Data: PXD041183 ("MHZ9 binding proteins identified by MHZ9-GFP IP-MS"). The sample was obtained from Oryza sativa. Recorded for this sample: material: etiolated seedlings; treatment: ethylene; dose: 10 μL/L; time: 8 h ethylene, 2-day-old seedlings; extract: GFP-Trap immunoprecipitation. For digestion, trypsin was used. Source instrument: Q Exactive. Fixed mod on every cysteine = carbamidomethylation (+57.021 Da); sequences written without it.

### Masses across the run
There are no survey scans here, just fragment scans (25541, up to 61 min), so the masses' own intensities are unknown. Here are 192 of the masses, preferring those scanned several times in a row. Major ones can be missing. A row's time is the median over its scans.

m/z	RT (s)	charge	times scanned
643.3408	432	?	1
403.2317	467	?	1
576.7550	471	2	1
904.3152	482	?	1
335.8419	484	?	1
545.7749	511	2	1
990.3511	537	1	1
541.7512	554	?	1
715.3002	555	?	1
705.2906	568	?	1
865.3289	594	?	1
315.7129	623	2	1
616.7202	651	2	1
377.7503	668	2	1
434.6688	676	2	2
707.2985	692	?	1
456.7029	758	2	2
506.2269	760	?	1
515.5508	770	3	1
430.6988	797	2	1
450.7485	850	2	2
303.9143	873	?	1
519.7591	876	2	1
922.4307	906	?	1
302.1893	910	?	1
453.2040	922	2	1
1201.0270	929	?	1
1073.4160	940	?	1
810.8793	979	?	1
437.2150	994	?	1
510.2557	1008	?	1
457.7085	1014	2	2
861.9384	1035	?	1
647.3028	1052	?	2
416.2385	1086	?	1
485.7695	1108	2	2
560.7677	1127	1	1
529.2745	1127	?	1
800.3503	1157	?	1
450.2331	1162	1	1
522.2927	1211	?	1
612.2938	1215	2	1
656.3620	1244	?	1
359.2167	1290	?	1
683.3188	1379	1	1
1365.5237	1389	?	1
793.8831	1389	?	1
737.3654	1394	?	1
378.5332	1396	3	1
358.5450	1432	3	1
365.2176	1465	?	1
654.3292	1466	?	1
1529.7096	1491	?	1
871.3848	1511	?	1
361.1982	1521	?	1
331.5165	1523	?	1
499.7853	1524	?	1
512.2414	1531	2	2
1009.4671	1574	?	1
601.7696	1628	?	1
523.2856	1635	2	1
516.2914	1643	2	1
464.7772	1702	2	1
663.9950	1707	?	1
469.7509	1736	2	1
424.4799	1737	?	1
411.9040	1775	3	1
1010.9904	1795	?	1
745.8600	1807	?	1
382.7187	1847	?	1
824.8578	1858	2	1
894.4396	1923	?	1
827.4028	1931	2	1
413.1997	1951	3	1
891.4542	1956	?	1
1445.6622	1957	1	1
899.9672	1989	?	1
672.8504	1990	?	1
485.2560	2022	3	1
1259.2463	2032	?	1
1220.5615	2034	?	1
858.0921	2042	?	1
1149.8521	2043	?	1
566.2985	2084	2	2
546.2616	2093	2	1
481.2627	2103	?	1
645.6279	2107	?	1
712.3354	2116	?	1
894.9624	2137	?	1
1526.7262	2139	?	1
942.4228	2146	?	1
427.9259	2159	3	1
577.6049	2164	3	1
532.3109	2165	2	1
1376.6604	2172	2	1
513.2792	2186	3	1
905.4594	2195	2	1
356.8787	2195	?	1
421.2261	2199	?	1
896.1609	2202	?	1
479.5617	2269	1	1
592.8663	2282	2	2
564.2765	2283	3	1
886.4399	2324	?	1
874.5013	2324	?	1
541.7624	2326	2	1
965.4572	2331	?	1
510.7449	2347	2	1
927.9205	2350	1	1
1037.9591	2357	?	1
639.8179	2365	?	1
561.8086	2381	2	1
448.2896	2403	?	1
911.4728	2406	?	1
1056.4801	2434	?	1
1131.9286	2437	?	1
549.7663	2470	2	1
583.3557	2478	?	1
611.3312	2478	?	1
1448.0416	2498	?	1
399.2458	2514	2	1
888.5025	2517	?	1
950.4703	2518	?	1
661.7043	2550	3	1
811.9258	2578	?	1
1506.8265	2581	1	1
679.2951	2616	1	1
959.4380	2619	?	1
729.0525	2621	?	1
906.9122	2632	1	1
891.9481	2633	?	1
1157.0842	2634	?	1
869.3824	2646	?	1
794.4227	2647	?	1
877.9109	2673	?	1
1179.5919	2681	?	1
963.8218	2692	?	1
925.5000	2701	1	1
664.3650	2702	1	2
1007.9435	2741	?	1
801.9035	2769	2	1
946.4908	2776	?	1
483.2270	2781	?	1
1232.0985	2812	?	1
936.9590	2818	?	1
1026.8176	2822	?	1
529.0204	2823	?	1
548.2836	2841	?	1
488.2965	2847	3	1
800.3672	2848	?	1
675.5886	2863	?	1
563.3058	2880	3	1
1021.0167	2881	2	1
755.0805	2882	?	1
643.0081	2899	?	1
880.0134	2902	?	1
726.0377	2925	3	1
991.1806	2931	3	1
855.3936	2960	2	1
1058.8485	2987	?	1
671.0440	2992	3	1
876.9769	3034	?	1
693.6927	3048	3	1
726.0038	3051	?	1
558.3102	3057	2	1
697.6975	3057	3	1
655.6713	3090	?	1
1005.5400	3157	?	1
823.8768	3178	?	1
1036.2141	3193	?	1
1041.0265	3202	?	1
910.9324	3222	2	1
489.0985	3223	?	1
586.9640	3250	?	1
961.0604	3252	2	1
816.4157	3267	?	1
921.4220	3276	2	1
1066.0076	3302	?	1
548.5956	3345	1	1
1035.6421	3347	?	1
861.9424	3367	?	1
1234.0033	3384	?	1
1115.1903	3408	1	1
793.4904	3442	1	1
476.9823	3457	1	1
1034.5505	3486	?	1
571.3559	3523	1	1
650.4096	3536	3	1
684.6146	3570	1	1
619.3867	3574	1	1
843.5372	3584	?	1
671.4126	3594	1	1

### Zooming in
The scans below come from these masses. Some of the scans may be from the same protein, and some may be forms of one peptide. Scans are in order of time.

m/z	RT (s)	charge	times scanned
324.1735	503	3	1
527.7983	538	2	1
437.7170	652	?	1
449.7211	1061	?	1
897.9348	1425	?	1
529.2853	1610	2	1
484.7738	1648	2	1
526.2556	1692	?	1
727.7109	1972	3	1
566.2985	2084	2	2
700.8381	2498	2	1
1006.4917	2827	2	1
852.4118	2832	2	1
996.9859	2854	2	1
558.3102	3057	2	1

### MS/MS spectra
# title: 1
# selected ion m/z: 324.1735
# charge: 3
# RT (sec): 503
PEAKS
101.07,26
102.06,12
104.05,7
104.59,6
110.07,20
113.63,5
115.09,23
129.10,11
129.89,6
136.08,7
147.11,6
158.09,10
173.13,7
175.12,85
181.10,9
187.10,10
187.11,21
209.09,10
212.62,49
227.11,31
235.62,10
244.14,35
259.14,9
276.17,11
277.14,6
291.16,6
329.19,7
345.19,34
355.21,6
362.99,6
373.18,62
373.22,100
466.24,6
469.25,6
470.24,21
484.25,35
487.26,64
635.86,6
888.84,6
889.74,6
Assignments: 101.07 is imm(Q) | 102.06 is imm(E) | 158.09 is y1-NH3 | 175.12 is y1 | 187.10 is b3²⁺ | 187.11 is y3²⁺ | 227.11 is b2-NH3 | 235.62 is b4²⁺ | 244.14 is b2 | 259.14 is y2-NH3 | 276.17 is y2 | 291.16 is y5-NH3²⁺ | 345.19 is a3 | 355.21 is y3-H2O | 373.18 is b3 | 373.22 is y3 | 470.24 is b4 | 484.25 is y4-NH3
Sequence: SREPQPTR - firm

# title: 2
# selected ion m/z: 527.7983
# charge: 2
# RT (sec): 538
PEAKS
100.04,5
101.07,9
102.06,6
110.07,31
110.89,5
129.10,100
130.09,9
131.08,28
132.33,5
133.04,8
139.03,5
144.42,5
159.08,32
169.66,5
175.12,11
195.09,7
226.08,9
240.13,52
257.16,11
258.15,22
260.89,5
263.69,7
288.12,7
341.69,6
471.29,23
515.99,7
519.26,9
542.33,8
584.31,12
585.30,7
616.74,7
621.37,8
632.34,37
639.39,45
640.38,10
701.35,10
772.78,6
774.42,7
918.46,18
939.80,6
Assignments: 101.07 is imm(Q) | 102.06 is imm(E) | 129.10 is y1-H2O | 130.09 is y1-NH3 | 131.08 is a2 | 159.08 is b2 | 257.16 is y2-H2O | 258.15 is y2-NH3 | 288.12 is b3 | 471.29 is y4 | 542.33 is y5 | 584.31 is b6 | 639.39 is y6
Sequence: SAEKPAPVQK - firm

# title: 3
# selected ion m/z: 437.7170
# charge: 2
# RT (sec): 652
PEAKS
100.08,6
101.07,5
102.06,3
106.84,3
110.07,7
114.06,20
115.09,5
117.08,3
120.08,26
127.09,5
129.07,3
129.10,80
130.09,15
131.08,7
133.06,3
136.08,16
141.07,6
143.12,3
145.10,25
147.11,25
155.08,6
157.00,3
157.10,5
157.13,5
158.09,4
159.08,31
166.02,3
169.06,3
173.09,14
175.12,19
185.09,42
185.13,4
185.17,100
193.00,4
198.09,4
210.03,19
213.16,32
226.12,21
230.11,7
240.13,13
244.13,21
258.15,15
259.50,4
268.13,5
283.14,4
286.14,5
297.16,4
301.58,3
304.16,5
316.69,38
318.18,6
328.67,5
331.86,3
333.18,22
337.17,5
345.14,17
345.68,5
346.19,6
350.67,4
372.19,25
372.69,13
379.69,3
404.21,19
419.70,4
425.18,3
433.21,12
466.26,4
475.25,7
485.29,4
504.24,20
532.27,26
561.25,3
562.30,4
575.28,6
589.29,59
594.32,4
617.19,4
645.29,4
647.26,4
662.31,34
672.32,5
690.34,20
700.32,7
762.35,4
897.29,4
Assignments: 102.06 is imm(E) | 114.06 is b1 | 129.10 is y1-H2O | 130.09 is y1-NH3 | 147.11 is y1 | 157.10 is a2 | 185.09 is b2 | 230.11 is int(ATG) | 258.15 is a3 | 268.13 is b3-H2O | 286.14 is b3 | 333.18 is y3 | 345.68 is y8²⁺ | 372.19 is y9-H2O²⁺ | 404.21 is y4 | 475.25 is y5 | 532.27 is y6 | 589.29 is y7 | 672.32 is y8-H2O | 690.34 is y8
Sequence: [+42.0106]-AATGGAAGEK - firm

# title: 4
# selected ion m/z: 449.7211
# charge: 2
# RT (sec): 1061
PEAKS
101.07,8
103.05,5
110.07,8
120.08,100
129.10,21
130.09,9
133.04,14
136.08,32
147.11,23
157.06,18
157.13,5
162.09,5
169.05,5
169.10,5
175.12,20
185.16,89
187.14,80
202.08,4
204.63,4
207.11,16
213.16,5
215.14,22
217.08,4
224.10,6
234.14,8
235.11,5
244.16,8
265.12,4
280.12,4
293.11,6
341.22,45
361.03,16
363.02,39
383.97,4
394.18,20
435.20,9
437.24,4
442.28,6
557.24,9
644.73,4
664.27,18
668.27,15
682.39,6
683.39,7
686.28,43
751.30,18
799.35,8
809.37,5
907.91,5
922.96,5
Assignments: 129.10 is y1-H2O | 130.09 is y1-NH3 | 133.04 is imm(C(cam)) | 136.08 is imm(Y) | 147.11 is y1 | 185.16 is a2 | 213.16 is b2 | 234.14 is y2 | 394.18 is y3 | 557.24 is y4 | 668.27 is y5-H2O | 686.28 is y5 | 799.35 is y6
Sequence: VIEYCSK - firm

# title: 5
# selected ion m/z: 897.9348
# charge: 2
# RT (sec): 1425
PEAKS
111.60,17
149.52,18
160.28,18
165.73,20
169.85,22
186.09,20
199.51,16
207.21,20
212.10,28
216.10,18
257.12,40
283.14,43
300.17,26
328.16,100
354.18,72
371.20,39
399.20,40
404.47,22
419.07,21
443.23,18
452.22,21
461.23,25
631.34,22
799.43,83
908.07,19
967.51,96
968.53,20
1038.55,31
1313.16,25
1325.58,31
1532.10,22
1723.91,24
Assignments: 186.09 is b3 | 257.12 is b4 | 300.17 is a5 | 328.16 is b5 | 371.20 is a6 | 399.20 is b6 | 443.23 is y4-H2O | 452.22 is b7-H2O | 461.23 is y4 | 631.34 is y6 | 799.43 is y8 | 967.51 is y10 | 1038.55 is y11
Sequence: GGAAAAADGDAPAPAAVEANK - good

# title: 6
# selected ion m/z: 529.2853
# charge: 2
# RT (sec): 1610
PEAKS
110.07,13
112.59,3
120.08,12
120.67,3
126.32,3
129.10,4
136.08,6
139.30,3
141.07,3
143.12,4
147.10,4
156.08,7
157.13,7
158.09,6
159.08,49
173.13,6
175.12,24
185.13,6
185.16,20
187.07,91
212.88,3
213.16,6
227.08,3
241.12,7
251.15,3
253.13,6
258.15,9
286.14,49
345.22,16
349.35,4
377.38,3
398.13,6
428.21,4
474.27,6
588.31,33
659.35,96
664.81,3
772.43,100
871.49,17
Assignments: 157.13 is int(LA-CO) | 158.09 is y1-NH3 | 159.08 is a2 | 175.12 is y1 | 185.13 is int(LA) | 185.16 is int(VL-CO) | 187.07 is b2 | 213.16 is int(VL) | 258.15 is a3 | 286.14 is b3 | 345.22 is y3 | 474.27 is y4 | 588.31 is y5 | 659.35 is y6 | 772.43 is y7 | 871.49 is y8
Sequence: DAVLANEVAR - firm

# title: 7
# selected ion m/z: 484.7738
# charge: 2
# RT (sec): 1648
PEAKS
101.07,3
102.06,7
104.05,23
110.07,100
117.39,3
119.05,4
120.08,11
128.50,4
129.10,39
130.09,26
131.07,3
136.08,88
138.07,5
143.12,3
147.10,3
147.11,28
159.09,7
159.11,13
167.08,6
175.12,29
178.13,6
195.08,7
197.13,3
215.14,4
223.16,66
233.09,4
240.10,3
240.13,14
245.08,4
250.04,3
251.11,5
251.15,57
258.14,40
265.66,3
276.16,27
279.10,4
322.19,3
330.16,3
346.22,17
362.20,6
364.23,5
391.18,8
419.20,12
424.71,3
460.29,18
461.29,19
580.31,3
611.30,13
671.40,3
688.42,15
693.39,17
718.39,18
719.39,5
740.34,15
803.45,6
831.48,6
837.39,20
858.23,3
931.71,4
Assignments: 102.06 is imm(E) | 110.07 is imm(H) | 129.10 is y1-H2O | 130.09 is y1-NH3 | 147.11 is y1 | 197.13 is int(LT-H2O) | 215.14 is int(LT) | 223.16 is a2 | 245.08 is int(DE) | 251.15 is b2 | 258.14 is y2-H2O | 276.16 is y2 | 330.16 is int(TLD) | 346.22 is b3-H2O | 364.23 is b3 | 391.18 is y3 | 693.39 is b6 | 718.39 is y6 | 831.48 is y7
Sequence: HLLTLDEK - firm

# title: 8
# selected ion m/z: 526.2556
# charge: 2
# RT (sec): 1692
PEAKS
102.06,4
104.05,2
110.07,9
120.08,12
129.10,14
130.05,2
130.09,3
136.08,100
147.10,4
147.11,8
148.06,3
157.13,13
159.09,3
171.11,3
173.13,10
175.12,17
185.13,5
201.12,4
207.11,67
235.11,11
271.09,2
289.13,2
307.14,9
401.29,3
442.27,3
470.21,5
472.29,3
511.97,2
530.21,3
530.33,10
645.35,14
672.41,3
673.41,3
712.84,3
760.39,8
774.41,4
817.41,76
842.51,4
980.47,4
Assignments: 102.06 is imm(E) | 136.08 is imm(Y) | 175.12 is y1 | 207.11 is a2 | 235.11 is b2 | 401.29 is y3 | 530.33 is y4 | 645.35 is y5 | 760.39 is y6 | 817.41 is y7 | 980.47 is y8
Sequence: AYGDDEIIR - firm

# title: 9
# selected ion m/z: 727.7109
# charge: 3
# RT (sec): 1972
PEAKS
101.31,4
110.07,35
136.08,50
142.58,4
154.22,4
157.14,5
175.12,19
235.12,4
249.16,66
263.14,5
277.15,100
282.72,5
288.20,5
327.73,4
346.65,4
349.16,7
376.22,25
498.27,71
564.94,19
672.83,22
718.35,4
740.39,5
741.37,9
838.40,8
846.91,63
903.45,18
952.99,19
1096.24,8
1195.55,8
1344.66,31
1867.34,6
Assignments: 110.07 is imm(H) | 136.08 is imm(Y) | 175.12 is y1 | 249.16 is a2 | 263.14 is int(YV) | 277.15 is b2 | 349.16 is int(PNH) | 376.22 is b3 | 498.27 is y4 | 672.83 is y11²⁺ | 740.39 is y6 | 741.37 is y12²⁺ | 838.40 is y14-NH3²⁺ | 846.91 is y14²⁺ | 903.45 is y15²⁺ | 952.99 is y16²⁺ | 1344.66 is y11
Sequence: LYVLPNHPNQQHLEPPER - good

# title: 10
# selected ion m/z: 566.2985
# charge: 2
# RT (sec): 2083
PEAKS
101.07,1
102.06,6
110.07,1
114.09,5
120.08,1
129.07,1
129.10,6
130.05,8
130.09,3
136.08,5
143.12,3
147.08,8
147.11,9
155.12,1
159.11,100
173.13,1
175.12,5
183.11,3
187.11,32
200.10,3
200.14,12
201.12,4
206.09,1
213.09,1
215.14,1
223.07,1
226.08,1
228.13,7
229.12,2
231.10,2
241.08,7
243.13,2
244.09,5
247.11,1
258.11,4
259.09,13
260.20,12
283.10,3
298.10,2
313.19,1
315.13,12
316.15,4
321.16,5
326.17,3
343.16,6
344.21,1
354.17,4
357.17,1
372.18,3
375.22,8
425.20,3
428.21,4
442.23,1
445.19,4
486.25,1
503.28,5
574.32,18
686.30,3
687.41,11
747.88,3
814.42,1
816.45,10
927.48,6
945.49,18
Assignments: 101.07 is imm(Q) | 102.06 is imm(E) | 129.10 is y1-H2O | 130.09 is y1-NH3 | 147.11 is y1 | 159.11 is a2 | 187.11 is b2 | 200.10 is int(AQ) | 201.12 is int(VE-CO) | 215.14 is int(EI-CO) | 229.12 is int(VE) | 231.10 is int(EE-CO) | 241.08 is int(EE-H2O) | 243.13 is int(EI) | 244.09 is int(QD) | 259.09 is int(EE) | 260.20 is y2 | 313.19 is int(IAQ) | 315.13 is int(AQD) | 316.15 is b3 | 344.21 is y6²⁺ | 354.17 is int(EEI-H2O) | 357.17 is int(QDI) | 372.18 is int(EEI) | 375.22 is y3 | 428.21 is int(IAQD) | 442.23 is int(EIAQ) | 445.19 is b4 | 486.25 is y4-NH3 | 503.28 is y4 | 574.32 is y5 | 687.41 is y6 | 816.45 is y7 | 927.48 is y8-H2O | 945.49 is y8
Sequence: SVEEIAQDIK - firm

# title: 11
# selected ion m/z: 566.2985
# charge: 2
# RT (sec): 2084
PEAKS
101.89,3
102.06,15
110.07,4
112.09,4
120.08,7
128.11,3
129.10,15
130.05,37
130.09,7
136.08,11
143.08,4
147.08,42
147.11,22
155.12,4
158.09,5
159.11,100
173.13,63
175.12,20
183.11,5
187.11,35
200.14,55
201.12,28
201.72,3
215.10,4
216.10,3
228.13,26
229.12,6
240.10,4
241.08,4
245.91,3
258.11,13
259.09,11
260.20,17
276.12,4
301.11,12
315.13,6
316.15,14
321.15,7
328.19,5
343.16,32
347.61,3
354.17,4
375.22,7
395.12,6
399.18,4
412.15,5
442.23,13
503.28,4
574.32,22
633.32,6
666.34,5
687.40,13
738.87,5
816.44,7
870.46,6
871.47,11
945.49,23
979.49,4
Same precursor as scan 10 and at about the same time. Shared peaks include scan 10's y1, y2, y3, y4, y5, y6, y7 and y8.
Assignments: 102.06 is imm(E) | 129.10 is y1-H2O | 130.09 is y1-NH3 | 147.11 is y1 | 159.11 is a2 | 187.11 is b2 | 260.20 is y2 | 315.13 is int(AQD) | 316.15 is b3 | 375.22 is y3 | 442.23 is int(EIAQ) | 503.28 is y4 | 574.32 is y5 | 687.40 is y6 | 816.44 is y7 | 945.49 is y8
Sequence: SVEEIAQDIK - firm

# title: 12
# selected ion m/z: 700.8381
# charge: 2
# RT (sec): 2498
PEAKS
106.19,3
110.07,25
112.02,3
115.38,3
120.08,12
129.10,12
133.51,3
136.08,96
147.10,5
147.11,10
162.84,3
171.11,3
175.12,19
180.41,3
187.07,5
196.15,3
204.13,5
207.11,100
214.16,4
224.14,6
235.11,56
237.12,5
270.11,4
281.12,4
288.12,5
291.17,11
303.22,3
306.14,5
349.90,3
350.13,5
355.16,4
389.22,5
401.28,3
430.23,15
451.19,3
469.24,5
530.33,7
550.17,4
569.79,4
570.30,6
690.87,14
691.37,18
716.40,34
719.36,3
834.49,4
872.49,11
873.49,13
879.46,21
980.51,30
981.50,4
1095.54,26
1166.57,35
Assignments: 136.08 is imm(Y) | 175.12 is y1 | 187.07 is int(AD) | 207.11 is a2 | 235.11 is b2 | 270.11 is int(ADT-H2O) | 288.12 is int(ADT) | 306.14 is b3 | 350.13 is int(YAD) | 401.28 is y3 | 451.19 is int(YADT) | 530.33 is y4 | 716.40 is y6 | 879.46 is y7 | 980.51 is y8 | 1095.54 is y9 | 1166.57 is y10
Sequence: AYADTYGEELLR - firm

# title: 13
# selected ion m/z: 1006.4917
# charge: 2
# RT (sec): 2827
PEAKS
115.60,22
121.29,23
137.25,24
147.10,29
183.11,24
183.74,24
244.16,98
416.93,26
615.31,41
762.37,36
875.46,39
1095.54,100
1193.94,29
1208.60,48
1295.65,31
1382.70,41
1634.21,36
Assignments: 244.16 is y2 | 615.31 is y7 | 762.37 is y8 | 875.46 is y9 | 1095.54 is y11 | 1208.60 is y12 | 1295.65 is y13 | 1382.70 is y14
Sequence: GVSSGGGQSSLGYLFGGGEAPK - good

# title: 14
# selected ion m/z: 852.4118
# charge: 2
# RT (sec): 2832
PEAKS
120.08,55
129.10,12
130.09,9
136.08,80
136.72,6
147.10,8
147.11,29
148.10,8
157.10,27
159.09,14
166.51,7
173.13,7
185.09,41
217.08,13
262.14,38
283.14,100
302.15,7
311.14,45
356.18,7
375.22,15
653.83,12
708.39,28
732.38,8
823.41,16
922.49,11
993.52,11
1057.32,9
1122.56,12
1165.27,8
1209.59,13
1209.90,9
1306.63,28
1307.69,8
Assignments: 120.08 is imm(F) | 129.10 is y1-H2O | 130.09 is y1-NH3 | 136.08 is imm(Y) | 147.11 is y1 | 157.10 is int(SP-CO) | 185.09 is int(SP) | 217.08 is int(SE) | 262.14 is y2 | 283.14 is a2 | 311.14 is b2 | 375.22 is y3 | 653.83 is y12²⁺ | 708.39 is y6 | 823.41 is y7 | 922.49 is y8 | 993.52 is y9 | 1122.56 is y10 | 1209.59 is y11 | 1306.63 is y12
Sequence: YFSPSEAVDYGIIDK - firm

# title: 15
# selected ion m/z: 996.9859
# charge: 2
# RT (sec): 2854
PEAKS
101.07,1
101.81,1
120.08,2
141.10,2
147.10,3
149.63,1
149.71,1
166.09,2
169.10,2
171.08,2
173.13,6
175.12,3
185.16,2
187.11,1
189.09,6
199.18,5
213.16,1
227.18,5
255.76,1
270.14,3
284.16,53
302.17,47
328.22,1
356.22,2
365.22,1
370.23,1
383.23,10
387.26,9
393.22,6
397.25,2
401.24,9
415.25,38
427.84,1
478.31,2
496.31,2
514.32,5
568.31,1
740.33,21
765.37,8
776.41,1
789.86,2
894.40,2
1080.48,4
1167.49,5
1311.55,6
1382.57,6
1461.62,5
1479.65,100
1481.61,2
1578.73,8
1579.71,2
Assignments: 120.08 is imm(F) | 141.10 is int(PA-CO) | 169.10 is int(PA) | 171.08 is b2-H2O | 175.12 is y1 | 185.16 is int(IV-CO) | 189.09 is b2 | 199.18 is int(II-CO) | 213.16 is int(IV) | 227.18 is int(II) | 284.16 is b3-H2O | 302.17 is b3 | 328.22 is int(TII) | 387.26 is a4 | 393.22 is y3 | 397.25 is b4-H2O | 415.25 is b4 | 496.31 is b5-H2O | 514.32 is b5 | 740.33 is y14²⁺ | 765.37 is y6 | 789.86 is y15²⁺ | 894.40 is y7 | 1080.48 is y9 | 1167.49 is y10 | 1311.55 is y12 | 1479.65 is y14
Sequence: STIIVPAGSSGEEGWEAFR - firm

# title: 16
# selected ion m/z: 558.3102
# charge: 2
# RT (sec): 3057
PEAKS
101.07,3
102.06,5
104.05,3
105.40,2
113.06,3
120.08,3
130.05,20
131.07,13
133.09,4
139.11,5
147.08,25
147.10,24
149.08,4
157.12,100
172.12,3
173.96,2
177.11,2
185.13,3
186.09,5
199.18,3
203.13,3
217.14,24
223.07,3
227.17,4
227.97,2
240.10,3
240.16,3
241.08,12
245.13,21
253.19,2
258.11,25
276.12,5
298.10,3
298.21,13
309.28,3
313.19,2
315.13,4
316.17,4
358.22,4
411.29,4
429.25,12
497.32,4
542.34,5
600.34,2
Assignments: 101.07 is imm(Q) | 102.06 is imm(E) | 104.05 is imm(M) | 130.05 is y1-NH3 | 147.08 is y1 | 217.14 is a2 | 245.13 is b2 | 258.11 is y2-H2O | 276.12 is y2 | 298.21 is int(LLA) | 315.13 is int(GQE) | 358.22 is b3 | 411.29 is int(LLAL) | 429.25 is b4 | 542.34 is b5
Sequence: MLLALLGQEQ - good

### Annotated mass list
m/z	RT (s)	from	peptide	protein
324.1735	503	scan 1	SREPQPTR	Os06g0719600 protein (Q5Z4H5)
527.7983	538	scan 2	SAEKPAPVQK	Os12g0502000
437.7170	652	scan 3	[+42.0106]-AATGGAAGEK	Os06g0719600 protein (Q5Z4H5)
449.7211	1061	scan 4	VIEYCSK	SKP20
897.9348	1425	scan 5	GGAAAAADGDAPAPAAVEANK	SKP20
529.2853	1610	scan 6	DAVLANEVAR	Annexin (Q67VZ1)
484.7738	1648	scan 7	HLLTLDEK	30S ribosomal protein S4, chloroplastic (A0A0P0Y445)
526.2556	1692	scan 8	AYGDDEIIR	Annexin (Q67VZ1)
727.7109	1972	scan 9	LYVLPNHPNQQHLEPPER	Os01g0260700 protein (A0A0P0V197)
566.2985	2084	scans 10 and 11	SVEEIAQDIK	ATP-dependent Clp protease proteolytic subunit (Q0JNQ7)
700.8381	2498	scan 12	AYADTYGEELLR	Annexin (Q67VZ1)
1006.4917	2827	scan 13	GVSSGGGQSSLGYLFGGGEAPK	Os12g0502000
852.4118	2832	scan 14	YFSPSEAVDYGIIDK	ATP-dependent Clp protease proteolytic subunit (Q0JNQ7)
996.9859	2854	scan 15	STIIVPAGSSGEEGWEAFR	Os01g0260700 protein (A0A0P0V197)
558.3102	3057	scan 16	MLLALLGQEQ	Annexin (Q67VZ1)

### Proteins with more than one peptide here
- Scans 1 and 3: 2 peptides of Os06g0719600 protein (P0541C02.38-1, Q5Z4H5). These scans cover residues 2-11 and 311-318 of its 488 residues.
- Scans 2 and 13: 2 peptides of Protein SPIRAL1-like 3 (Os12g0502000, Q2QQ99). These scans cover residues 4-35 of its 101 residues.
- Scans 4 and 5: 2 peptides of SKP1-like protein 20 (SKP20, Q651E8). These scans cover residues 60-66 and 72-92 of its 175 residues.
- Scans 6, 8, 12 and 16: 4 peptides of Annexin (Os06g0221200, Q67VZ1). These scans cover residues 52-63, 88-97, 185-193 and 308-317 of its 317 residues.
- Scans 9 and 15: 2 peptides of Os01g0260700 protein (Os01g0260700, A0A0P0V197). These scans cover residues 137-155 and 168-185 of its 308 residues.
- Scans 10, 11 and 14: 2 peptides of ATP-dependent Clp protease proteolytic subunit (Os01g0271400, Q0JNQ7). These scans cover residues 248-257 and 261-275 of its 298 residues.